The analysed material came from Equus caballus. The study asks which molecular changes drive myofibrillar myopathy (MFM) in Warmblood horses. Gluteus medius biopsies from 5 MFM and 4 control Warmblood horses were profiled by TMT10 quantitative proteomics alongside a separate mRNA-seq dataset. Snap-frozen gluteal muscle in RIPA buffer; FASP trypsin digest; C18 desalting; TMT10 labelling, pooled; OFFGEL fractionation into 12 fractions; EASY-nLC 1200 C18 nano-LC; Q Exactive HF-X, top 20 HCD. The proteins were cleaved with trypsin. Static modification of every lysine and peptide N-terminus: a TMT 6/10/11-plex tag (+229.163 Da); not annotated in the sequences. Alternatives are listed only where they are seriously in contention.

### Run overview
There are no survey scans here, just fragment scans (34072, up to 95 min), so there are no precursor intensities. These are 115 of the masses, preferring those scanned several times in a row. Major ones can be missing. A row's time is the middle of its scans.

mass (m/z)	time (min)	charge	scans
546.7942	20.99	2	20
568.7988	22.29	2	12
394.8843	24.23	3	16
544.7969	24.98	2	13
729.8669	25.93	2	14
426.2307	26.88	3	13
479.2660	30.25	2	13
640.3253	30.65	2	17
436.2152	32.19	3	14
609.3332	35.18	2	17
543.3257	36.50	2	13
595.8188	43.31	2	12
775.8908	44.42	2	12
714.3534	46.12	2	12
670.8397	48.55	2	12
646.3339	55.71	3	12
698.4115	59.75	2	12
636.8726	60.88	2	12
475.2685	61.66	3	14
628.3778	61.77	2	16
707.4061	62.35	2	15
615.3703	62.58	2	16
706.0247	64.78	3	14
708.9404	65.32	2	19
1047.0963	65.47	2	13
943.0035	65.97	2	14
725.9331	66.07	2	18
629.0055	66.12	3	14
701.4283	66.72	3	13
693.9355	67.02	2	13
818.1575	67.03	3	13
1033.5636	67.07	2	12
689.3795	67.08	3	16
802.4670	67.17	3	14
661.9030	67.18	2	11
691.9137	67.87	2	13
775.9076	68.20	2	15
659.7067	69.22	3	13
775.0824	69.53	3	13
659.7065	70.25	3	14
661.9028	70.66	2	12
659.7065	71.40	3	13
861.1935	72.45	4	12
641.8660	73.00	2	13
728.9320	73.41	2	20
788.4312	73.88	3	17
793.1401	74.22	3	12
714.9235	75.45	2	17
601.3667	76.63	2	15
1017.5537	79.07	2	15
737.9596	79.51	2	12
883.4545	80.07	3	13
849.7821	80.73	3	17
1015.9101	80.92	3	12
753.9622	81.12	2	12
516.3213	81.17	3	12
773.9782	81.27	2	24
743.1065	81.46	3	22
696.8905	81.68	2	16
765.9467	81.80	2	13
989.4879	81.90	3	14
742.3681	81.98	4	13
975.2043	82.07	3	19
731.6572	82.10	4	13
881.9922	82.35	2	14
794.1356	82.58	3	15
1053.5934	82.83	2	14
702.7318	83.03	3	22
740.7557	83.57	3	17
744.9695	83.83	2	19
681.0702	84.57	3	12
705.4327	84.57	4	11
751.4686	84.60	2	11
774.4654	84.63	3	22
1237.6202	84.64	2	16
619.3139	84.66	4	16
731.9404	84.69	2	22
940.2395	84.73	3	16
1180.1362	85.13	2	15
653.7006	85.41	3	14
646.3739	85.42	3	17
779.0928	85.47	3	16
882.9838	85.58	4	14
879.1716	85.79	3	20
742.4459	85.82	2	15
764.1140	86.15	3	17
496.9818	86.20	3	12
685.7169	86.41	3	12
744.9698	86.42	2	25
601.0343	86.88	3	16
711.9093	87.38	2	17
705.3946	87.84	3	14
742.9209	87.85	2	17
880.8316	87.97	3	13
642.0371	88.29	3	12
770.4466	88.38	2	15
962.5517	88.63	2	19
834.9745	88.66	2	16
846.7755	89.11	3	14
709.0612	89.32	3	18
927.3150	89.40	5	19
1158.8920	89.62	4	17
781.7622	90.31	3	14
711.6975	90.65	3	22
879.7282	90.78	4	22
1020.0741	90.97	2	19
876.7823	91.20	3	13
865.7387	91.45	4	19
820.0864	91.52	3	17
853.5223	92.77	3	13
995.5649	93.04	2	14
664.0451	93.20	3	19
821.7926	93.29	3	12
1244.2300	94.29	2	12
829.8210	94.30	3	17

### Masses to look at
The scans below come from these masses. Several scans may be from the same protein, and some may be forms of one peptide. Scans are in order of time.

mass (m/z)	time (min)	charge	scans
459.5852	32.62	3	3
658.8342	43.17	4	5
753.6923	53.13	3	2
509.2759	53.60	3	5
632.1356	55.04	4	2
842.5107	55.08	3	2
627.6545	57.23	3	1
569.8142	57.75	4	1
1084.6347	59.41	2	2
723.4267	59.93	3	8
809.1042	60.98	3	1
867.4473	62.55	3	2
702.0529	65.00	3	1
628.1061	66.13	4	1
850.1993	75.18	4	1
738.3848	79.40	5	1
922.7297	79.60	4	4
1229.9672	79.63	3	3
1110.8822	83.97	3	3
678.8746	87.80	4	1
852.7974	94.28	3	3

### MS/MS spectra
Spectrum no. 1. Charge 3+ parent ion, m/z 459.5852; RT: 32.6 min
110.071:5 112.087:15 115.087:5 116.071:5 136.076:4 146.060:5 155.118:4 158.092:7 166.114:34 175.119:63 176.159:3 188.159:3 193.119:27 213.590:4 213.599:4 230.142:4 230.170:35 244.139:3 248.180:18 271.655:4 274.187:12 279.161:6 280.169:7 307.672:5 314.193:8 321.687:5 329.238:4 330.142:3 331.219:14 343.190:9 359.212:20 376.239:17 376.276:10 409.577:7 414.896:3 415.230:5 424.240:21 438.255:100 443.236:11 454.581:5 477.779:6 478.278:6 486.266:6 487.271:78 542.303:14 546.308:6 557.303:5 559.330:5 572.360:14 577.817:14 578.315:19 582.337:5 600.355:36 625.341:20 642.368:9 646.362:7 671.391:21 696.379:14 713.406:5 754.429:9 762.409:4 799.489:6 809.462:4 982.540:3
Marked peaks: 175.119: y1 +R; 331.219: y2 +R; 166.114: y2 2+; 559.330: y4 +VE; 280.169: y4 2+; 359.212: b1 +E; 487.271: b2 +Q; 600.355: b3 +L; 671.391: b4 +A; 158.092: y1-NH3; 314.193: y2-NH3; 443.236: y3-NH3; 542.303: y4-NH3; 271.655: y4-NH3 2+; 642.368: y5-CH4SO; 713.406: y6-CH4SO; 754.429: b5-CH4SO; 982.540: b7-CH4SO; 572.360: a3; 438.255: prec-CH4SO 3+; 112.087: imm. R-NH3; 230.170: tag ion
Proposed peptides:
#1 EQLAM[+15.9949]VERR (0.99)

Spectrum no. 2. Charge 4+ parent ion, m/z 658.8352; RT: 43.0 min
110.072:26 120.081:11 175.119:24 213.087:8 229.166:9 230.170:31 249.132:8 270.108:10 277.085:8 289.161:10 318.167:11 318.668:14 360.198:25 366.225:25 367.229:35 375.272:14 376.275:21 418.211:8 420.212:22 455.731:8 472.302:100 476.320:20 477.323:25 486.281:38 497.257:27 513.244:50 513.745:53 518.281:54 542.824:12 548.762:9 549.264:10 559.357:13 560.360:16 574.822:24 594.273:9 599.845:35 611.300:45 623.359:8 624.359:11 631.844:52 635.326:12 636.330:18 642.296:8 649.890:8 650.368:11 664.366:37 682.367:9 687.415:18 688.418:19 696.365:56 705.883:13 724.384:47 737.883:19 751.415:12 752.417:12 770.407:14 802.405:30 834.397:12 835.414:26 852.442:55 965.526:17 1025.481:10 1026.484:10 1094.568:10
Marked peaks: 175.119: y1 +R; 289.161: y2 +N; 360.198: y3 +A; 497.257: y4 +H; 249.132: y4 2+; 611.300: y5 +N; 724.384: y6 +L; 852.442: y7 +Q; 965.526: y8 +I; 1094.568: y9 +E; 518.281: b5 2+; 574.822: b6 2+ +L; 631.844: b7 2+ +N; 696.365: b8 2+ +E; 834.397: b10 2+ +M[+15.9949]E; 594.273: y5-NH3; 835.414: y7-NH3; 418.211: y7-NH3 2+; 110.072: imm. H; 230.170: tag ion
Proposed peptides:
#1 KM[+15.9949]EGDLNEM[+15.9949]EIQLNHANR (0.99)
Likely interfering peptide: HPGDFGADAQGAM[+15.9949]TK, 3+, precursor 659.66. Ions: 376.275: y1; 477.323: y2; 624.359: y3; 636.330: b4; 752.417: y5; 1026.484: b8

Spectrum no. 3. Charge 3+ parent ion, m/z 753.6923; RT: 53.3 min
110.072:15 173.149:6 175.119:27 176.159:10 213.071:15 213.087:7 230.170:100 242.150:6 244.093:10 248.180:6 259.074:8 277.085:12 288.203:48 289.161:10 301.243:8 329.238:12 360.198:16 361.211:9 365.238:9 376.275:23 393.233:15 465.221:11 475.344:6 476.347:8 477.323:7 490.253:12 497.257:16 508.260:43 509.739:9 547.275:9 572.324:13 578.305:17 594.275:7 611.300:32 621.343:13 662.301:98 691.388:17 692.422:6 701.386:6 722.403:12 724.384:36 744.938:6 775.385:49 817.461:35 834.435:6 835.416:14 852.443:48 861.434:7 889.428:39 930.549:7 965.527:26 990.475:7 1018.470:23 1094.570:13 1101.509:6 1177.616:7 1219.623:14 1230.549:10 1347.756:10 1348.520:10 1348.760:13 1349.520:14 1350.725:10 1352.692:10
Against scan 2, this peptide measures about 373.26 Da lighter. Shared peaks include that scan's y2, y3, y4, y5, y6, y7, y8 and y9.
Marked peaks: 175.119: y1 +R; 289.161: y2 +N; 360.198: y3 +A; 497.257: y4 +H; 611.300: y5 +N; 724.384: y6 +L; 852.443: y7 +Q; 965.527: y8 +I; 1094.570: y9 +E; 361.211: b1 +M; 490.253: b2 +E; 547.275: b3 +G; 662.301: b4 +D; 775.385: b5 +L; 889.428: b6 +N; 1018.470: b7 +E; 594.275: y5-NH3; 835.416: y7-NH3; 1101.509: b8-CH4SO; 1230.549: b9-CH4SO; 861.434: a6; 990.475: a7; 242.150: internal IQ; 244.093: internal NE; 259.074: internal EM[+15.9949]-H2O; 277.085: internal EM[+15.9949]; 110.072: imm. H; 230.170: tag ion
Proposed peptides:
#1 MEGDLNEM[+15.9949]EIQLNHANR (0.99)

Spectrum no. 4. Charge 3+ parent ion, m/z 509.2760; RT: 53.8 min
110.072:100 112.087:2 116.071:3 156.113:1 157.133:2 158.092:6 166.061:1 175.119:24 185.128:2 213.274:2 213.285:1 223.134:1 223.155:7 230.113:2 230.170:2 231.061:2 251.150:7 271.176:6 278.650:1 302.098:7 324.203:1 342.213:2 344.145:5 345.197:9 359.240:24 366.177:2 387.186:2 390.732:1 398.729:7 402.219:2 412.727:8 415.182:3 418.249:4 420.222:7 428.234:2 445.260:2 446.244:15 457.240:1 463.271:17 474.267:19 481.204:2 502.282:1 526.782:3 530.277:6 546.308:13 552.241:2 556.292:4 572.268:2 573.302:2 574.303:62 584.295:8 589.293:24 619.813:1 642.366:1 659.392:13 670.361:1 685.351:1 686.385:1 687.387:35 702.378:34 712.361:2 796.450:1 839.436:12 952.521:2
Marked peaks: 175.119: y1 +R; 359.240: y3 +AL; 474.267: y4 +D; 589.293: y5 +D; 702.378: y6 +L; 839.436: y7 +H; 420.222: y7 2+; 952.521: y8 +L; 345.197: b1 +D; 446.244: b2 +T; 574.303: b3 +Q; 687.387: b4 +L; 412.727: b5 2+ +H; 526.782: b7 2+ +LD; 584.295: b8 2+ +D; 619.813: b9 2+ +A; 158.092: y1-NH3; 271.176: y2-NH3; 342.213: y3-NH3; 457.240: y4-NH3; 572.268: y5-NH3; 685.351: y6-NH3; 428.234: b2-H2O; 556.292: b3-H2O; 670.361: b4-NH3; 418.249: a2; 546.308: a3; 659.392: a4; 157.133: internal AL-CO; 185.128: internal AL; 223.155: internal LH-CO; 230.113: internal TQ; 231.061: internal DD; 251.150: internal LH; 302.098: internal DDA; 344.145: internal LDD; 366.177: internal HLD; 415.182: internal LDDA; 481.204: internal HLDD; 110.072: imm. H; 112.087: imm. R-NH3; 230.170: tag ion
Proposed peptides:
#1 DTQLHLDDALR (0.99)

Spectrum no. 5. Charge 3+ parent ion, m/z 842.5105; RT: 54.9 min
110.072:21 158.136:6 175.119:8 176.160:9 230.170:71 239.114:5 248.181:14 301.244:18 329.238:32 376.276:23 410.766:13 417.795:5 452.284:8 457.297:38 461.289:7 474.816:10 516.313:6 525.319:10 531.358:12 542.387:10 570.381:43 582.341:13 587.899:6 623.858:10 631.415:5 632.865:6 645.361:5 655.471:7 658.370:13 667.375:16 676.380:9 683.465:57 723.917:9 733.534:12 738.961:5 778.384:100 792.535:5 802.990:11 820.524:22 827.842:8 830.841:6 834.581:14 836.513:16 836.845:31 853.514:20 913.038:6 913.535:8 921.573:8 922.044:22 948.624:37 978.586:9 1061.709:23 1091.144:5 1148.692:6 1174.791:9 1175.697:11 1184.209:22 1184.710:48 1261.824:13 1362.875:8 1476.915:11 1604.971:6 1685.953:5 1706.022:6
Marked peaks: 376.276: y1 +K; 733.534: y2 +K; 834.581: y3 +T; 417.795: y3 2+; 948.624: y4 +N; 474.816: y4 2+; 1061.709: y5 +I; 531.358: y5 2+; 1174.791: y6 +L; 587.899: y6 2+; 1261.824: y7 +S; 631.415: y7 2+; 1362.875: y8 +T; 1476.915: y9 +N; 738.961: y9 2+; 1604.971: y10 +Q; 802.990: y10 2+; 1706.022: y11 +T; 853.514: y11 2+; 922.044: y12 2+ +H; 978.586: y13 2+ +L; 329.238: b1 +V; 457.297: b2 +Q; 570.381: b3 +L; 683.465: b4 +L; 820.524: b5 +H; 410.766: b5 2+; 921.573: b6 +T; 461.289: b6 2+; 525.319: b7 2+ +Q; 582.341: b8 2+ +N; 632.865: b9 2+ +T; 676.380: b10 2+ +S; 913.038: y12-H2O 2+; 913.535: y12-NH3 2+; 452.284: b6-H2O 2+; 516.313: b7-H2O 2+; 623.858: b9-H2O 2+; 667.375: b10-H2O 2+; 723.917: b11-H2O 2+; 301.244: a1; 542.387: a3; 655.471: a4; 836.513: prec-H2O 3+; 836.845: prec-NH3 3+; 239.114: internal HT; 110.072: imm. H; 230.170: tag ion
Proposed peptides:
#1 VQLLHTQNTSLINTKK (0.99)

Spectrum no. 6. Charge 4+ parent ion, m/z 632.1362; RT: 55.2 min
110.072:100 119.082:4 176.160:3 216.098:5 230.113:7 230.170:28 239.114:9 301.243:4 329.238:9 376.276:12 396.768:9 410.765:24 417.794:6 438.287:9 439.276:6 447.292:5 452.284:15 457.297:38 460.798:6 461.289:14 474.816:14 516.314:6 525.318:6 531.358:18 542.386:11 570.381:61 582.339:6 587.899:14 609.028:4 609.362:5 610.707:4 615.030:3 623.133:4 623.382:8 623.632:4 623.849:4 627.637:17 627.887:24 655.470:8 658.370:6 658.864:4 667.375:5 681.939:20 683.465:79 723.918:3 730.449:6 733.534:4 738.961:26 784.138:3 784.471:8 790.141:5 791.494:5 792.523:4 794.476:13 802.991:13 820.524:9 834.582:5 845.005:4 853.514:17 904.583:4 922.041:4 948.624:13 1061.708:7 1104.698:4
Same neutral mass as scan 5, at another charge and at about the same time. Recurring here: scan 5's y4 2+, y5, y5 2+, y6 2+, y9 2+, y10 2+, y11 2+ and y12 2+.
Marked peaks: 376.276: y1 +K; 733.534: y2 +K; 834.582: y3 +T; 417.794: y3 2+; 948.624: y4 +N; 474.816: y4 2+; 1061.708: y5 +I; 531.358: y5 2+; 587.899: y6 2+ +L; 681.939: y8 2+ +TS; 738.961: y9 2+ +N; 802.991: y10 2+ +Q; 853.514: y11 2+ +T; 922.041: y12 2+ +H; 615.030: y12 3+; 329.238: b1 +V; 457.297: b2 +Q; 570.381: b3 +L; 683.465: b4 +L; 820.524: b5 +H; 410.765: b5 2+; 461.289: b6 2+ +T; 525.318: b7 2+ +Q; 582.339: b8 2+ +N; 730.449: y9-NH3 2+; 794.476: y10-NH3 2+; 845.005: y11-NH3 2+; 452.284: b6-H2O 2+; 516.314: b7-H2O 2+; 667.375: b10-H2O 2+; 723.918: b11-H2O 2+; 301.243: a1; 542.386: a3; 655.470: a4; 627.637: prec-H2O 4+; 627.887: prec-NH3 4+; 216.098: internal NT; 230.113: internal TQ; 239.114: internal HT; 110.072: imm. H; 230.170: tag ion
Proposed peptides:
#1 VQLLHTQNTSLINTKK (0.99)

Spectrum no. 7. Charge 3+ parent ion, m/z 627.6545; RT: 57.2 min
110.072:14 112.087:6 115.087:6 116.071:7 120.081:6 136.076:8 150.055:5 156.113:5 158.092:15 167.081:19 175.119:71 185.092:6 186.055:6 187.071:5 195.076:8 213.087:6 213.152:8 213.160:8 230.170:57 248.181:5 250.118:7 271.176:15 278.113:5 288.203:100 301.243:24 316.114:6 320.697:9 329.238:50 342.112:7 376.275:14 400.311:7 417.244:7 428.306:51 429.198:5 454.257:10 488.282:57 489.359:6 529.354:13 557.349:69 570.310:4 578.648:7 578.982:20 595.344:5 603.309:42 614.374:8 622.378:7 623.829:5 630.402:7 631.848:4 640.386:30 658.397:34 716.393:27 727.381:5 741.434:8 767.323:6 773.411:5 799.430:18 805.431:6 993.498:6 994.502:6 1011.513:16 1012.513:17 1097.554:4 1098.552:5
Marked peaks: 175.119: y1 +R; 288.203: y2 +I; 417.244: y3 +E; 488.282: y4 +A; 603.309: y5 +D; 716.393: y6 +L; 329.238: b1 +V; 428.306: b2 +V; 557.349: b3 +E; 658.397: b4 +T; 805.431: b5 +M[+15.9949]; 158.092: y1-NH3; 271.176: y2-NH3; 640.386: b4-H2O; 741.434: b5-CH4SO; 301.243: a1; 400.311: a2; 529.354: a3; 630.402: a4; 187.071: internal DA; 316.114: internal DAE; 429.198: internal LDAE; 112.087: imm. R-NH3; 230.170: tag ion
Proposed peptides:
#1 VVETM[+15.9949]QTMLDAEIR (0.90)
#2 VVETMQTM[+15.9949]LDAEIR (0.10)

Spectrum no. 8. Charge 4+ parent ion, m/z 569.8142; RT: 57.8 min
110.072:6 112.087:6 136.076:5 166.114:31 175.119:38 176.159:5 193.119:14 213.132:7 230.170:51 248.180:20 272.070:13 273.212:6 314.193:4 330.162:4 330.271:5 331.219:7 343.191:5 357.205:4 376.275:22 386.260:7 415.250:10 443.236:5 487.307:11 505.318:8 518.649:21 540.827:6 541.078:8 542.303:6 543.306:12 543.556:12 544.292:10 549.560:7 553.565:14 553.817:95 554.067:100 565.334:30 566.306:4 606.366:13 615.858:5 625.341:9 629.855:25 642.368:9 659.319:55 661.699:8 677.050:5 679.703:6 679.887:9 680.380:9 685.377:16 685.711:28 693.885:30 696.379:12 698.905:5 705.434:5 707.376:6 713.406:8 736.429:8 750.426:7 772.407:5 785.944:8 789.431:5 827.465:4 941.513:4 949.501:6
Against scan 1, the neutral mass is about 899.49 Da heavier. Shared peaks include scan 1's y1, y2 and y2 2+.
Marked peaks: 175.119: y1 +R; 331.219: y2 +R; 166.114: y2 2+; 415.250: b2 +GQ; 544.292: b3 +E; 659.319: b4 +D; 772.407: b5 +L; 565.334: b6 2+ +K; 629.855: b7 2+ +E; 693.885: b8 2+ +Q; 750.426: b9 2+ +L; 785.944: b10 2+ +A; 314.193: y2-NH3; 443.236: y3-NH3; 542.303: y4-NH3; 642.368: y5-CH4SO; 713.406: y6-CH4SO; 685.377: b8-NH3 2+; 553.817: prec-CH4SO 4+; 112.087: imm. R-NH3; 230.170: tag ion; 554.067: prec-CH4SO 4+ 13C
Proposed peptides:
#1 GQEDLKEQLAM[+15.9949]VERR (0.99)

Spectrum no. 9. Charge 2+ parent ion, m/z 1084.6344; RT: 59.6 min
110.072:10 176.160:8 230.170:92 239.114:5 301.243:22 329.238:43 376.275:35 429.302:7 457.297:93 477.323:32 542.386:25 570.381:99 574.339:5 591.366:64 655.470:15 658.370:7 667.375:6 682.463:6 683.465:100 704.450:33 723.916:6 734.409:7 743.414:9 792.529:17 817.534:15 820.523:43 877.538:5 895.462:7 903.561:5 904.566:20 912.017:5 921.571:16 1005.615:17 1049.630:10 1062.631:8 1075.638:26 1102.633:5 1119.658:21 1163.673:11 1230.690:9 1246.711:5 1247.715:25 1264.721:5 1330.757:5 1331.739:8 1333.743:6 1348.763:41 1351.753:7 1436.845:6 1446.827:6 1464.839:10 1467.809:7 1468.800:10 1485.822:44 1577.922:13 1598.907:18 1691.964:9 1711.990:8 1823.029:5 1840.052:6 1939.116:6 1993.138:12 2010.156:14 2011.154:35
Against scan 5, this peptide measures about 357.26 Da lighter. Recurring here: that scan's b1, b2, b3, b4, b5, b6 and y1. Shifted by that mass: scan 5's y3 to 477.323 (y2 here), y4 to 591.366 (y3 here), y5 to 704.450 (y4 here), y6 to 817.534 (y5 here), y7 to 904.566 (y6 here).
Marked peaks: 376.275: y1 +K; 477.323: y2 +T; 591.366: y3 +N; 704.450: y4 +I; 817.534: y5 +L; 904.566: y6 +S; 1005.615: y7 +T; 1119.658: y8 +N; 1247.715: y9 +Q; 1348.763: y10 +T; 1485.822: y11 +H; 743.414: y11 2+; 1598.907: y12 +L; 1711.990: y13 +L; 1840.052: y14 +Q; 329.238: b1 +V; 457.297: b2 +Q; 570.381: b3 +L; 683.465: b4 +L; 820.523: b5 +H; 921.571: b6 +T; 1049.630: b7 +Q; 1163.673: b8 +N; 1264.721: b9 +T; 1351.753: b10 +S; 1464.839: b11 +L; 1577.922: b12 +I; 1691.964: b13 +N; 574.339: y3-NH3; 1102.633: y8-NH3; 1230.690: y9-NH3; 1330.757: y10-H2O; 1331.739: y10-NH3; 1467.809: y11-H2O; 1468.800: y11-NH3; 734.409: y11-H2O 2+; 1823.029: y14-NH3; 912.017: y14-NH3 2+; 903.561: b6-H2O; 1246.711: b9-H2O; 1333.743: b10-H2O; 667.375: b10-H2O 2+; 1446.827: b11-H2O; 723.916: b11-H2O 2+; 301.243: a1; 429.302: a2; 542.386: a3; 655.470: a4; 792.529: a5; 1436.845: a11; 1075.638: prec-H2O 2+; 239.114: internal HT; 110.072: imm. H; 230.170: tag ion
Proposed peptides:
#1 VQLLHTQNTSLINTK (0.99)

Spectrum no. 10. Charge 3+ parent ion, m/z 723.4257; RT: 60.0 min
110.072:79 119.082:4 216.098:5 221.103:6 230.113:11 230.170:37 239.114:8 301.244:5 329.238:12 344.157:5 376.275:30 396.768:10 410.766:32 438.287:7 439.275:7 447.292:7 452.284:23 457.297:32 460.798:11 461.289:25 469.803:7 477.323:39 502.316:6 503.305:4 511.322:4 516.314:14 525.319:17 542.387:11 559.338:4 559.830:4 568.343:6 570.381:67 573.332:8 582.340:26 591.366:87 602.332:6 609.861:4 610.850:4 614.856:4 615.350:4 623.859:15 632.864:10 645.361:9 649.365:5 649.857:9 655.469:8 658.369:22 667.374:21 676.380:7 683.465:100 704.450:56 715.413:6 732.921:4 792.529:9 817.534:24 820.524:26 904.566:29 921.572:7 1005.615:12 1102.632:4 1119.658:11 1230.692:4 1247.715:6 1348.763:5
Same neutral mass as scan 9, at another charge and at about the same time. The peaks in common include scan 9's y3, y4, y5, y6, y7, y8, y9 and y10.
Marked peaks: 376.275: y1 +K; 477.323: y2 +T; 591.366: y3 +N; 704.450: y4 +I; 817.534: y5 +L; 904.566: y6 +S; 1005.615: y7 +T; 1119.658: y8 +N; 1247.715: y9 +Q; 1348.763: y10 +T; 329.238: b1 +V; 457.297: b2 +Q; 570.381: b3 +L; 683.465: b4 +L; 820.524: b5 +H; 410.766: b5 2+; 921.572: b6 +T; 461.289: b6 2+; 525.319: b7 2+ +Q; 582.340: b8 2+ +N; 632.864: b9 2+ +T; 676.380: b10 2+ +S; 732.921: b11 2+ +L; 1102.632: y8-NH3; 1230.692: y9-NH3; 615.350: y9-H2O 2+; 452.284: b6-H2O 2+; 516.314: b7-H2O 2+; 573.332: b8-H2O 2+; 623.859: b9-H2O 2+; 667.374: b10-H2O 2+; 301.244: a1; 542.387: a3; 655.469: a4; 792.529: a5; 216.098: internal NT; 221.103: internal HT-H2O; 230.113: internal TQ; 239.114: internal HT; 344.157: internal TQN; 110.072: imm. H; 230.170: tag ion
Proposed peptides:
#1 VQLLHTQNTSLINTK (0.99)

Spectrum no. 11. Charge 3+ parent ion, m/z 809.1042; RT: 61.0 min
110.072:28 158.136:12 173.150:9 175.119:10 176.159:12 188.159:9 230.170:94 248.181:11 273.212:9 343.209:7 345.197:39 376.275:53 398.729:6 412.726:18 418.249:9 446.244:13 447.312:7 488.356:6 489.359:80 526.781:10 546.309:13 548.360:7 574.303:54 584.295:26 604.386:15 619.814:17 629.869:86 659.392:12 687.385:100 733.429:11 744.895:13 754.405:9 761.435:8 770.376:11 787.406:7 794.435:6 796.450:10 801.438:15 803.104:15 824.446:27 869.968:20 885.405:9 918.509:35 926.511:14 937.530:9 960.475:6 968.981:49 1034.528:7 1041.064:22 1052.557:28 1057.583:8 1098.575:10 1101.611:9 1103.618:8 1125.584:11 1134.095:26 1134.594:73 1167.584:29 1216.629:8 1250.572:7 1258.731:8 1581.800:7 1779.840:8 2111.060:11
Against scan 4, this peptide measures about 899.48 Da heavier. The peaks in common include scan 4's b1, b2, b3, b4, b5 2+, b7 2+, b8 2+ and b9 2+. Shifted by that mass, divided by the ion's charge: scan 4's y3 to 1258.731 (y9 here), y7 2+ to 869.968 (y13 2+ here).
Marked peaks: 376.275: y1 +K; 489.359: y2 +L; 604.386: y3 +D; 733.429: y4 +E; 918.509: y6 +GQ; 1258.731: y9 +ALR; 629.869: y9 2+; 744.895: y11 2+ +DD; 801.438: y12 2+ +L; 869.968: y13 2+ +H; 926.511: y14 2+ +L; 1041.064: y16 2+ +TQ; 345.197: b1 +D; 446.244: b2 +T; 574.303: b3 +Q; 687.385: b4 +L; 824.446: b5 +H; 412.726: b5 2+; 937.530: b6 +L; 1052.557: b7 +D; 526.781: b7 2+; 1167.584: b8 +D; 584.295: b8 2+; 619.814: b9 2+ +A; 754.405: b11 2+ +LR; 968.981: b15 2+; 1057.583: y7-NH3; 960.475: b15-NH3 2+; 418.249: a2; 546.309: a3; 659.392: a4; 796.450: a5; 803.104: prec-H2O 3+; 110.072: imm. H; 230.170: tag ion
Proposed peptides:
#1 DTQLHLDDALRGQEDLK (0.99)

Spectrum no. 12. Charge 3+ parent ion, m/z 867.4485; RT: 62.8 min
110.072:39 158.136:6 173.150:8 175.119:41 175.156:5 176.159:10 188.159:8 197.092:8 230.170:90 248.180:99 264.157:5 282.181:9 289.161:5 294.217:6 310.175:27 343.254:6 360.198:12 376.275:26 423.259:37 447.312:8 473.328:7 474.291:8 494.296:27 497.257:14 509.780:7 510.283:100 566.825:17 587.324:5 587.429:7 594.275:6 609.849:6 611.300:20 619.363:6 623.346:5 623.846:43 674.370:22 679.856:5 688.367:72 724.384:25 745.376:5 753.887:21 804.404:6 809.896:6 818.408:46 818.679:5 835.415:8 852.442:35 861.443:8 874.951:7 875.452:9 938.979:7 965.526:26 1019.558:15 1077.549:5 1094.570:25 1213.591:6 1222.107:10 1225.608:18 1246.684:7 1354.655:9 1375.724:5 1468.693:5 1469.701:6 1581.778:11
Compared with scan 2, the neutral mass is about 31.99 Da lighter. The peaks in common include scan 2's y2, y3, y4, y5, y6, y7, y8 and y9. Moved by the same mass, divided by the ion's charge: scan 2's b10 2+ to 818.408.
Marked peaks: 175.119: y1 +R; 289.161: y2 +N; 360.198: y3 +A; 497.257: y4 +H; 611.300: y5 +N; 724.384: y6 +L; 852.442: y7 +Q; 965.526: y8 +I; 1094.570: y9 +E; 1225.608: y10 +M; 1354.655: y11 +E; 1468.693: y12 +N; 1581.778: y13 +L; 587.429: b1 +K; 294.217: b1 2+; 1019.558: b5; 510.283: b5 2+; 566.825: b6 2+ +L; 1246.684: b7 +N; 623.846: b7 2+; 1375.724: b8 +E; 688.367: b8 2+; 753.887: b9 2+ +M; 818.408: b10 2+ +E; 874.951: b11 2+ +I; 938.979: b12 2+ +Q; 594.275: y5-NH3; 835.415: y7-NH3; 1077.549: y9-NH3; 679.856: b8-NH3 2+; 745.376: b9-NH3 2+; 809.896: b10-NH3 2+; 861.443: prec-H2O 3+; 110.072: imm. H; 230.170: tag ion; 875.452: b11 2+ 13C; 1469.701: y12 13C
Proposed peptides:
#1 KMEGDLNEMEIQLNHANR (0.99)

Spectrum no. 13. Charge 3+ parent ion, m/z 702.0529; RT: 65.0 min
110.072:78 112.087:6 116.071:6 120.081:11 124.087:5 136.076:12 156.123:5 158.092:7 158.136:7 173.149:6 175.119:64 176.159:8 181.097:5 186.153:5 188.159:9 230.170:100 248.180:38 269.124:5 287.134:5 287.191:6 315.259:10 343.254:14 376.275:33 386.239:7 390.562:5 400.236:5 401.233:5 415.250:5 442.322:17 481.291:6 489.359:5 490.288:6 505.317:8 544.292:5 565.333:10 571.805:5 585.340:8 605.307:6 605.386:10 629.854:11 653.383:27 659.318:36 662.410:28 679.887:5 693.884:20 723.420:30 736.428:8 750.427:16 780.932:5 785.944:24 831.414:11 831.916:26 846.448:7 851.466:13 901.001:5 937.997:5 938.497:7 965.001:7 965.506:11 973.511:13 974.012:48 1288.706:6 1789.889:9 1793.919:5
Compared with scan 8, the neutral mass is about 172.09 Da lighter. Shared peaks include that scan's b3, b4, b6 2+, b7 2+, b8 2+, b9 2+, b10 2+ and y1.
Marked peaks: 175.119: y1 +R; 605.307: y5; 846.448: y7 +QL; 723.420: y10 2+ +LKE; 780.932: y11 2+ +D; 287.191: b1 +G; 415.250: b2 +Q; 544.292: b3 +E; 659.318: b4 +D; 565.333: b6 2+ +LK; 629.854: b7 2+ +E; 693.884: b8 2+ +Q; 750.427: b9 2+ +L; 785.944: b10 2+ +A; 851.466: b11 2+ +M; 901.001: b12 2+ +V; 158.092: y1-NH3; 287.134: y2-NH3; 112.087: imm. R-NH3; 230.170: tag ion
Proposed peptides:
#1 GQEDLKEQLAMVER (0.99)

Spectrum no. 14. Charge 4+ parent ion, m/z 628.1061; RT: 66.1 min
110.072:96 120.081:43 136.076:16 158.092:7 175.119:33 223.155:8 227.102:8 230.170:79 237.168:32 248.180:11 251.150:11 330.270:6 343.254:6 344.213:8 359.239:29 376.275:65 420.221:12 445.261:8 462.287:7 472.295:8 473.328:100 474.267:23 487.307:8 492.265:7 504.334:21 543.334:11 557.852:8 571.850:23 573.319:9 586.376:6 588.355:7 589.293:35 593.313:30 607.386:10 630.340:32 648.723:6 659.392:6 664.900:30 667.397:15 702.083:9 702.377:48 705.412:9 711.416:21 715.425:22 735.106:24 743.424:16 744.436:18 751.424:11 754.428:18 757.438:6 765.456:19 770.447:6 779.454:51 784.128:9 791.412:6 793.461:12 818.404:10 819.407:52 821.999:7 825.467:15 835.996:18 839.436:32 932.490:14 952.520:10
Compared with scan 4, the neutral mass is about 983.59 Da heavier. Recurring here: scan 4's y1, y3, y4, y5, y6, y7, y7 2+ and y8.
Marked peaks: 175.119: y1 +R; 359.239: y3 +AL; 474.267: y4 +D; 589.293: y5 +D; 702.377: y6 +L; 839.436: y7 +H; 420.221: y7 2+; 952.520: y8 +L; 344.213: b1 +N; 445.261: b2 +T; 573.319: b3 +Q; 630.340: b4 +G; 743.424: b5 +I; 607.386: b7 2+ +LK; 664.900: b8 2+ +D; 715.425: b9 2+ +T; 779.454: b10 2+ +Q; 835.996: b11 2+ +L; 158.092: y1-NH3; 770.447: b10-H2O 2+; 586.376: internal LKD; 110.072: imm. H; 230.170: tag ion
Proposed peptides:
#1 NTQGILKDTQLHLDDALR (0.99)
Likely interfering peptide: DFTPELQASYQK, 3+, precursor 629.00. Ions: 376.275: y1; 492.265: b2; 504.334: y2; 593.313: b3; 667.397: y3; 754.428: y4; 819.407: b5; 825.467: y5; 932.490: b6

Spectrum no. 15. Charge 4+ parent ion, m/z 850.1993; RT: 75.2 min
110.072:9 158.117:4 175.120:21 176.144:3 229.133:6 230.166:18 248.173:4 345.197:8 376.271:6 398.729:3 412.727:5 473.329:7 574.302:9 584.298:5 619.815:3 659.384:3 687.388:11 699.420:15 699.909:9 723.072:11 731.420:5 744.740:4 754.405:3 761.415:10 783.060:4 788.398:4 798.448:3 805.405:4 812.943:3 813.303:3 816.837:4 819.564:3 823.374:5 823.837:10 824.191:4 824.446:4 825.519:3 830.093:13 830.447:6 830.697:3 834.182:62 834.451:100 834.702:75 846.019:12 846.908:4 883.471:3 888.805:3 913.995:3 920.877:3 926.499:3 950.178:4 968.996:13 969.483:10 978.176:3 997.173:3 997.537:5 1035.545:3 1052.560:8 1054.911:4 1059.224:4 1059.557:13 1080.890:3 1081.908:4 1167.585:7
Compared with scan 11, the neutral mass is about 972.48 Da heavier. Recurring here: that scan's b4, b5, b5 2+, b7, b8, b8 2+, b9 2+ and b11 2+.
Marked peaks: 175.120: y1 +R; 731.420: y10 2+; 345.197: b1 +D; 574.302: b3 +TQ; 687.388: b4 +L; 824.446: b5 +H; 412.727: b5 2+; 1052.560: b7 +LD; 1167.585: b8 +D; 584.298: b8 2+; 619.815: b9 2+ +A; 754.405: b11 2+ +LR; 888.805: b19 3+; 926.499: b20 3+ +L; 950.178: b21 3+ +A; 798.448: y7-CH4SO; 699.420: y10-CH4SO 2+; 110.072: imm. H
Proposed peptides:
#1 DTQLHLDDALRGQEDLKEQLAM[+15.9949]VER (0.99)

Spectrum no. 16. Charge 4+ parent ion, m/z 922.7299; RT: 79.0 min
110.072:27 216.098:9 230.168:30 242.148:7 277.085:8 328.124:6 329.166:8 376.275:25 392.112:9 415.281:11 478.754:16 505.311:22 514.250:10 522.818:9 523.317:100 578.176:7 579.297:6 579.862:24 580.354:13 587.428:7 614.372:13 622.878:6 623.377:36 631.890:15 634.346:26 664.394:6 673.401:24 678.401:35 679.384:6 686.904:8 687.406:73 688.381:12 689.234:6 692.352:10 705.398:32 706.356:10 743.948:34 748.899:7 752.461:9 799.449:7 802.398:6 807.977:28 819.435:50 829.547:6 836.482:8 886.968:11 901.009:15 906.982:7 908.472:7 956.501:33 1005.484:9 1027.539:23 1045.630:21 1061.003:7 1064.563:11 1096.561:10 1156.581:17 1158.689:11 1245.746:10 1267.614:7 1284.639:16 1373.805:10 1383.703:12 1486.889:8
Marked peaks: 376.275: y1 +K; 705.398: y4 +AEE; 819.435: y5 +N; 956.501: y6 +H; 478.754: y6 2+; 1027.539: y7 +A; 1156.581: y8 +E; 1284.639: y9 +Q; 1383.703: y10 +V; 692.352: y10 2+; 748.899: y11 2+ +I; 587.428: b1 +K; 829.547: b3 +LE; 415.281: b3 2+; 1045.630: b5 +TD; 523.317: b5 2+; 579.862: b6 2+ +I; 1245.746: b7 +S; 623.377: b7 2+; 1373.805: b8 +Q; 687.406: b8 2+; 1486.889: b9 +L; 743.948: b9 2+; 807.977: b10 2+ +Q; 836.482: b11 2+ +G; 901.009: b12 2+ +E; 1096.561: b15 2+ +M[+15.9949]ED; 1267.614: y9-NH3; 614.372: b7-H2O 2+; 678.401: b8-H2O 2+; 216.098: internal SQ; 242.148: internal QL; 277.085: internal EM[+15.9949]; 392.112: internal M[+15.9949]ED; 110.072: imm. H
Proposed peptides:
#1 KLETDISQLQGEM[+15.9949]EDIVQEAHNAEEK (0.99)

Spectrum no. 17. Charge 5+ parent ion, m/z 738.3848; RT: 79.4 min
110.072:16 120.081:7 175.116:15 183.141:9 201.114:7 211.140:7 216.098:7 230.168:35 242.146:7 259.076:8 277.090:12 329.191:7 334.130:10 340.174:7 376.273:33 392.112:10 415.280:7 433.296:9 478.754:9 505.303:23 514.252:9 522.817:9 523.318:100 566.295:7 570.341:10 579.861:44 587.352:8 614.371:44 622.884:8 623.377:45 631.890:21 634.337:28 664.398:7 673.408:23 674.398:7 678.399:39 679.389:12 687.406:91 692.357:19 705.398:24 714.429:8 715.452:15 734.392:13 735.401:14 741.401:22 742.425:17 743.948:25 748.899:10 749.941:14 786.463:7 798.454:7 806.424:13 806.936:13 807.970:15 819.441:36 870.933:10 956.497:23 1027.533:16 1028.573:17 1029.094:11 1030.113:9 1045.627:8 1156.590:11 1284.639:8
The same neutral mass as scan 16, in a different charge state and at about the same time. Shared peaks include that scan's y5, y6, y6 2+, y7, y8, y9, y10 2+ and y11 2+.
Marked peaks: 376.273: y1 +K; 705.398: y4 +AEE; 819.441: y5 +N; 956.497: y6 +H; 478.754: y6 2+; 1027.533: y7 +A; 1156.590: y8 +E; 1284.639: y9 +Q; 692.357: y10 2+ +V; 748.899: y11 2+ +I; 870.933: y13 2+ +ED; 415.280: b3 2+ +KLE; 1045.627: b5 +TD; 523.318: b5 2+; 579.861: b6 2+ +I; 623.377: b7 2+ +S; 687.406: b8 2+ +Q; 743.948: b9 2+ +L; 807.970: b10 2+ +Q; 614.371: b7-H2O 2+; 678.399: b8-H2O 2+; 216.098: internal SQ; 392.112: internal M[+15.9949]ED; 110.072: imm. H; 230.168: tag ion
Proposed peptides:
#1 KLETDISQLQGEM[+15.9949]EDIVQEAHNAEEK (0.99)

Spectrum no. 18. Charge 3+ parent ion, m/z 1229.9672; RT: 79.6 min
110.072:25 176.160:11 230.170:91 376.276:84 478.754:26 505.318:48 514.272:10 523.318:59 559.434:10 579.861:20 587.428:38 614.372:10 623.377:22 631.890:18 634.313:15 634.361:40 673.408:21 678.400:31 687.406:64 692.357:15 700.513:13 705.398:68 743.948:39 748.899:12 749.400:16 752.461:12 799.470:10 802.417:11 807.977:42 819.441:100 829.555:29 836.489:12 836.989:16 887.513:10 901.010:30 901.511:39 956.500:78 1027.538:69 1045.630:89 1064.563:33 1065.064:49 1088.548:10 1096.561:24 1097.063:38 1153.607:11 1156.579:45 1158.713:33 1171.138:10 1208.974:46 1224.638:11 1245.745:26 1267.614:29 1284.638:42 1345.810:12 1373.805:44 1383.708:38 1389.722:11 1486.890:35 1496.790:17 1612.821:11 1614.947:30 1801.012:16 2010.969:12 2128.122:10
Same neutral mass as scan 17, in a different charge state and at about the same time. Shared peaks include scan 17's y5, y6, y6 2+, y7, y8, y9, y10 2+ and y11 2+.
Marked peaks: 376.276: y1 +K; 505.318: y2 +E; 634.361: y3 +E; 705.398: y4 +A; 819.441: y5 +N; 956.500: y6 +H; 478.754: y6 2+; 1027.538: y7 +A; 514.272: y7 2+; 1156.579: y8 +E; 1284.638: y9 +Q; 1383.708: y10 +V; 692.357: y10 2+; 1496.790: y11 +I; 748.899: y11 2+; 587.428: b1 +K; 700.513: b2 +L; 829.555: b3 +E; 1045.630: b5 +TD; 523.318: b5 2+; 1158.713: b6 +I; 579.861: b6 2+; 1245.745: b7 +S; 623.377: b7 2+; 1373.805: b8 +Q; 687.406: b8 2+; 1486.890: b9 +L; 743.948: b9 2+; 1614.947: b10 +Q; 807.977: b10 2+; 836.489: b11 2+ +G; 1801.012: b12 +E; 901.010: b12 2+; 1096.561: b15 2+ +M[+15.9949]ED; 802.417: y5-NH3; 1267.614: y9-NH3; 634.313: y9-NH3 2+; 614.372: b7-H2O 2+; 678.400: b8-H2O 2+; 799.470: b10-NH3 2+; 2128.122: b15-CH4SO; 559.434: a1; 1345.810: a8; 110.072: imm. H; 230.170: tag ion; 749.400: y11 2+ 13C; 836.989: b11 2+ 13C; 901.511: b12 2+ 13C; 1097.063: b15 2+ 13C
Proposed peptides:
#1 KLETDISQLQGEM[+15.9949]EDIVQEAHNAEEK (0.99)

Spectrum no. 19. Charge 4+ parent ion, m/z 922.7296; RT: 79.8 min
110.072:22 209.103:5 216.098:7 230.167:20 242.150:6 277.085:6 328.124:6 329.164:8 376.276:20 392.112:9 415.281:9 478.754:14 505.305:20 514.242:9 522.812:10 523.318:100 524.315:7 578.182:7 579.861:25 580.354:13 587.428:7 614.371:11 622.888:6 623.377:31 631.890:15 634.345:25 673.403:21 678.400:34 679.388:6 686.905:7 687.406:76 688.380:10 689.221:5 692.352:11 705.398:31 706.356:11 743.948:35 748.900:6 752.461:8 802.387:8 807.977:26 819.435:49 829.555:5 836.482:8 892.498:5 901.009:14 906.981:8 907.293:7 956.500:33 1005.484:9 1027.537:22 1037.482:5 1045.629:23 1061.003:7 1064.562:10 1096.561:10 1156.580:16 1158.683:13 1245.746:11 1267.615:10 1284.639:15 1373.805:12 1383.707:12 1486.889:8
The same precursor as scan 16. Shared peaks include scan 16's y6, y6 2+, y7, y8, y9, y10, y10 2+ and y11 2+.
Marked peaks: 376.276: y1 +K; 705.398: y4 +AEE; 819.435: y5 +N; 956.500: y6 +H; 478.754: y6 2+; 1027.537: y7 +A; 1156.580: y8 +E; 1284.639: y9 +Q; 1383.707: y10 +V; 692.352: y10 2+; 748.900: y11 2+ +I; 1037.482: y16 2+; 587.428: b1 +K; 829.555: b3 +LE; 415.281: b3 2+; 1045.629: b5 +TD; 523.318: b5 2+; 579.861: b6 2+ +I; 1245.746: b7 +S; 623.377: b7 2+; 1373.805: b8 +Q; 687.406: b8 2+; 1486.889: b9 +L; 743.948: b9 2+; 807.977: b10 2+ +Q; 836.482: b11 2+ +G; 901.009: b12 2+ +E; 1096.561: b15 2+ +M[+15.9949]ED; 1267.615: y9-NH3; 1005.484: y16-CH4SO 2+; 614.371: b7-H2O 2+; 678.400: b8-H2O 2+; 892.498: b12-NH3 2+; 209.103: internal AH; 216.098: internal SQ; 242.150: internal QL; 277.085: internal EM[+15.9949]; 392.112: internal M[+15.9949]ED; 110.072: imm. H
Proposed peptides:
#1 KLETDISQLQGEM[+15.9949]EDIVQEAHNAEEK (0.99)

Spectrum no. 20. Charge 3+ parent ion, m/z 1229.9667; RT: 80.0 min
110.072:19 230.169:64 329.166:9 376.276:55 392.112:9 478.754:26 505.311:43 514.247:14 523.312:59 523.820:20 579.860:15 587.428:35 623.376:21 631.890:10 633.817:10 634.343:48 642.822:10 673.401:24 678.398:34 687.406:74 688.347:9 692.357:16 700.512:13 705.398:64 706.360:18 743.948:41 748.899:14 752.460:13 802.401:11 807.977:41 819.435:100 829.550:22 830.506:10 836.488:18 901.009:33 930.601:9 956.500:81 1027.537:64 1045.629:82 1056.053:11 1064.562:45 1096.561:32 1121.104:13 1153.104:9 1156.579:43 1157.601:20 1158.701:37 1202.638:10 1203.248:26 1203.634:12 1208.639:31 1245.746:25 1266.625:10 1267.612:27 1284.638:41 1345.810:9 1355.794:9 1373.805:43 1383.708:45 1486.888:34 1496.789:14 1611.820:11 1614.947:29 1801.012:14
The same precursor as scan 18 and at about the same time. The peaks in common include that scan's y6 2+, y7, y8, y9, y10, y10 2+, y11 and y11 2+.
Marked peaks: 376.276: y1 +K; 705.398: y4 +AEE; 819.435: y5 +N; 956.500: y6 +H; 478.754: y6 2+; 1027.537: y7 +A; 1156.579: y8 +E; 1284.638: y9 +Q; 642.822: y9 2+; 1383.708: y10 +V; 692.357: y10 2+; 1496.789: y11 +I; 748.899: y11 2+; 1611.820: y12 +D; 587.428: b1 +K; 700.512: b2 +L; 829.550: b3 +E; 930.601: b4 +T; 1045.629: b5 +D; 579.860: b6 2+ +I; 1245.746: b7 +S; 623.376: b7 2+; 1373.805: b8 +Q; 687.406: b8 2+; 1486.888: b9 +L; 743.948: b9 2+; 1614.947: b10 +Q; 807.977: b10 2+; 836.488: b11 2+ +G; 1801.012: b12 +E; 901.009: b12 2+; 1096.561: b15 2+ +M[+15.9949]ED; 1153.104: b16 2+ +I; 1202.638: b17 2+ +V; 1266.625: y9-H2O; 1267.612: y9-NH3; 633.817: y9-H2O 2+; 1355.794: b8-H2O; 678.398: b8-H2O 2+; 1345.810: a8; 1208.639: prec-CH4SO 3+; 392.112: internal M[+15.9949]ED; 110.072: imm. H; 230.169: tag ion
Proposed peptides:
#1 KLETDISQLQGEM[+15.9949]EDIVQEAHNAEEK (0.99)

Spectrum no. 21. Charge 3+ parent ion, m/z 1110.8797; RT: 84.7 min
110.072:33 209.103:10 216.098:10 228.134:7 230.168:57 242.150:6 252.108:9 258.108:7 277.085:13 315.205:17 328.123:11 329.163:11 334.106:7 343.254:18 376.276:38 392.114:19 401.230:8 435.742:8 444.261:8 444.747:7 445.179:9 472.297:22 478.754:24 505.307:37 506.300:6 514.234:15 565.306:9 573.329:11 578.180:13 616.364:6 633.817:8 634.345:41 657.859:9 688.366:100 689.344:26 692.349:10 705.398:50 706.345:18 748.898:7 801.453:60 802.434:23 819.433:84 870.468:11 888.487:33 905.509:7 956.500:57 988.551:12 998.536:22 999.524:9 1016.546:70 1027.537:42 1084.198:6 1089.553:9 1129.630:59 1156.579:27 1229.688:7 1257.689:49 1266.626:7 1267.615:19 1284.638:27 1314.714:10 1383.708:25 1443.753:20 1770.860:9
Compared with scan 20, this peptide measures about 357.26 Da lighter. The peaks in common include scan 20's y5, y6, y6 2+, y7, y8, y9, y10 and y11 2+. Shifted by that mass: that scan's b2 to 343.254 (b1 here), b3 to 472.297 (b2 here), b5 to 688.366 (b4 here), b7 to 888.487 (b6 here), b8 to 1016.546 (b7 here).
Marked peaks: 376.276: y1 +K; 705.398: y4 +AEE; 819.433: y5 +N; 956.500: y6 +H; 478.754: y6 2+; 1027.537: y7 +A; 1156.579: y8 +E; 1284.638: y9 +Q; 1383.708: y10 +V; 748.898: y11 2+ +I; 343.254: b1 +L; 472.297: b2 +E; 688.366: b4 +TD; 801.453: b5 +I; 888.487: b6 +S; 1016.546: b7 +Q; 1129.630: b8 +L; 1257.689: b9 +Q; 1314.714: b10 +G; 1443.753: b11 +E; 1266.626: y9-H2O; 1267.615: y9-NH3; 633.817: y9-H2O 2+; 998.536: b7-H2O; 999.524: b7-NH3; 1770.860: b14-CH4SO; 988.551: a7; 1229.688: a9; 1089.553: prec-CH4SO 3+; 209.103: internal AH; 216.098: internal SQ; 228.134: internal VQ; 242.150: internal QL; 252.108: internal HN; 258.108: internal QE; 277.085: internal EM[+15.9949]; 334.106: internal GEM[+15.9949]; 392.114: internal M[+15.9949]ED; 110.072: imm. H; 230.168: tag ion
Proposed peptides:
#1 LETDISQLQGEM[+15.9949]EDIVQEAHNAEEK (0.99)

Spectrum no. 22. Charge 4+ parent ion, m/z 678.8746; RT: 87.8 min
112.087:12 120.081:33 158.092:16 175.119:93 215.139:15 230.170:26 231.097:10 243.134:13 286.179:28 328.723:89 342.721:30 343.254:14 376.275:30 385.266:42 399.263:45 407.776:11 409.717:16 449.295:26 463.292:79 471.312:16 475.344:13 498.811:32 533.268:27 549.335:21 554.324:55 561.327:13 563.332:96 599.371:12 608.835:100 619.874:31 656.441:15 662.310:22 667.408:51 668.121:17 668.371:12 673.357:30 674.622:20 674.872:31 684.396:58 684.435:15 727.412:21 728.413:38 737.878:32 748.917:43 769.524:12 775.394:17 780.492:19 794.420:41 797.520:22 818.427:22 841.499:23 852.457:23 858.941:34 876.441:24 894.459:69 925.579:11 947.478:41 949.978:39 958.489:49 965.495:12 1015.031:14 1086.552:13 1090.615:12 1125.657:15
Marked peaks: 175.119: y1 +R; 533.268: y4 +QTE; 662.310: y5 +E; 775.394: y6 +L; 876.441: y7 +T; 947.478: y8 +A; 608.835: y10 2+ +LR; 673.357: y11 2+ +E; 737.878: y12 2+ +E; 794.420: y13 2+ +I; 858.941: y14 2+ +E; 894.459: y15 2+ +A; 958.489: y16 2+ +Q; 1015.031: y17 2+ +L; 286.179: b3 2+ +RAN; 684.435: b4 +L; 342.721: b4 2+; 797.520: b5 +L; 399.263: b5 2+; 925.579: b6 +Q; 463.292: b6 2+; 498.811: b7 2+ +A; 1125.657: b8 +E; 563.332: b8 2+; 619.874: b9 2+ +I; 684.396: b10 2+ +E; 748.917: b11 2+ +E; 1090.615: b17 2+; 727.412: b17 3+; 158.092: y1-NH3; 1086.552: y9-NH3; 949.978: y16-NH3 2+; 554.324: b3-NH3; 667.408: b4-NH3; 780.492: b5-NH3; 656.441: a4; 769.524: a5; 674.622: prec-NH3 4+; 215.139: internal TL; 231.097: internal TE; 243.134: internal EI; 112.087: imm. R-NH3; 230.170: tag ion; 674.872: prec-NH3 4+ 13C
Proposed peptides:
#1 RANLLQAEIEELRATLEQTER (0.99)

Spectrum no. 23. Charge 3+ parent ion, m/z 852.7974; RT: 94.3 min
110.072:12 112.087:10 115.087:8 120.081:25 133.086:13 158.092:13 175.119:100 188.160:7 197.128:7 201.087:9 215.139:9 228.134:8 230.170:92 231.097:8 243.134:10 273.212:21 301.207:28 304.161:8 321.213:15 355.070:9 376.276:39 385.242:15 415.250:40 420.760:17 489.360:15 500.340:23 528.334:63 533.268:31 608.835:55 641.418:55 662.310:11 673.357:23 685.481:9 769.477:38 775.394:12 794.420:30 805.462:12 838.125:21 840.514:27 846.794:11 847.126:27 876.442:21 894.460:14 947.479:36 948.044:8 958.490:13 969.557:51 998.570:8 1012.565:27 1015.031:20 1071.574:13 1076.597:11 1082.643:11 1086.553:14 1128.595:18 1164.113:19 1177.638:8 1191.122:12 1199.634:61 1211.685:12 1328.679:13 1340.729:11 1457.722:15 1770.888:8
Relative to scan 22, the neutral mass is about 156.10 Da lighter. Shared peaks include scan 22's y7, y8, y10 2+, y11 2+, y13 2+, y15 2+, y16 2+ and y17 2+. Moved by the same mass, divided by the ion's charge: that scan's b4 to 528.334 (b3 here), b5 to 641.418 (b4 here), b6 to 769.477 (b5 here), b8 to 969.557 (b7 here), b17 2+ to 1012.565 (b16 2+ here).
Marked peaks: 175.119: y1 +R; 304.161: y2 +E; 533.268: y4 +QT; 662.310: y5 +E; 775.394: y6 +L; 876.442: y7 +T; 947.479: y8 +A; 608.835: y10 2+ +LR; 673.357: y11 2+ +E; 794.420: y13 2+ +IE; 894.460: y15 2+ +AE; 958.490: y16 2+ +Q; 1015.031: y17 2+ +L; 1071.574: y18 2+ +L; 1128.595: y19 2+ +N; 301.207: b1 +A; 415.250: b2 +N; 528.334: b3 +L; 641.418: b4 +L; 769.477: b5 +Q; 840.514: b6 +A; 969.557: b7 +E; 1082.643: b8 +I; 1211.685: b9 +E; 1340.729: b10 +E; 805.462: b12 2+ +LR; 948.044: b15 2+ +ATL; 1012.565: b16 2+ +E; 1076.597: b17 2+ +Q; 158.092: y1-NH3; 1086.553: y9-NH3; 1199.634: y10-NH3; 1328.679: y11-NH3; 1457.722: y12-NH3; 1770.888: y15-NH3; 273.212: a1; 500.340: a3; 846.794: prec-H2O 3+; 847.126: prec-NH3 3+; 197.128: internal TL-H2O; 201.087: internal AE; 215.139: internal TL; 228.134: internal NL; 231.097: internal TE; 243.134: internal EI; 112.087: imm. R-NH3; 230.170: tag ion
Proposed peptides:
#1 ANLLQAEIEELRATLEQTER (0.99)

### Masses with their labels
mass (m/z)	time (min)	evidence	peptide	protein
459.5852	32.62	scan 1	EQLAM[+15.9949]VERR	MYH1 (or a close relative)
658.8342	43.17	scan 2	KM[+15.9949]EGDLNEM[+15.9949]EIQLNHANR	MYH1 (or a close relative)
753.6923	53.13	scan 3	MEGDLNEM[+15.9949]EIQLNHANR	MYH1 (or a close relative)
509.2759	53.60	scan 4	DTQLHLDDALR	MYH1 (or a close relative)
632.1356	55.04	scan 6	VQLLHTQNTSLINTKK	MYH1 (or a close relative)
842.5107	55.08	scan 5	VQLLHTQNTSLINTKK	MYH1 (or a close relative)
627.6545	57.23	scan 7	VVETM[+15.9949]QTMLDAEIR (site uncertain)	MYH1 (or a close relative)
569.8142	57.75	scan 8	GQEDLKEQLAM[+15.9949]VERR	MYH1 (or a close relative)
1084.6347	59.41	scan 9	VQLLHTQNTSLINTK	MYH1 (or a close relative)
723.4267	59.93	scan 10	VQLLHTQNTSLINTK	MYH1 (or a close relative)
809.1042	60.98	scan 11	DTQLHLDDALRGQEDLK	MYH1 (or a close relative)
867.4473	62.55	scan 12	KMEGDLNEMEIQLNHANR	MYH1 (or a close relative)
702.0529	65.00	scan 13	GQEDLKEQLAMVER	MYH1 (or a close relative)
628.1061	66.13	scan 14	NTQGILKDTQLHLDDALR	MYH1 (or a close relative)
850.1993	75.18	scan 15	DTQLHLDDALRGQEDLKEQLAM[+15.9949]VER	MYH1 (or a close relative)
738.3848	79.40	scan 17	KLETDISQLQGEM[+15.9949]EDIVQEAHNAEEK	MYH1
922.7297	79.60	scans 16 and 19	KLETDISQLQGEM[+15.9949]EDIVQEAHNAEEK	MYH1
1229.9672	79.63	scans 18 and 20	KLETDISQLQGEM[+15.9949]EDIVQEAHNAEEK	MYH1
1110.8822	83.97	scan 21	LETDISQLQGEM[+15.9949]EDIVQEAHNAEEK	MYH1
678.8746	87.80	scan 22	RANLLQAEIEELRATLEQTER	MYH1 (or a close relative)
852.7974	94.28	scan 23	ANLLQAEIEELRATLEQTER	MYH1 (or a close relative)

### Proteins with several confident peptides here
- Scans 1, 2, 3, 4, 5, 6, 7, 8, 9, 10, 11, 12, 13, 14, 15, 16, 17, 18, 19, 20, 21, 22 and 23: 16 peptides of Myosin-1 (MYH1, Q8MJV0). These scans cover residues 1596-1609, 1620-1637, 1648-1700 and 1716-1757 of its 1938 residues. 14 of the peptides could also come from a close relative.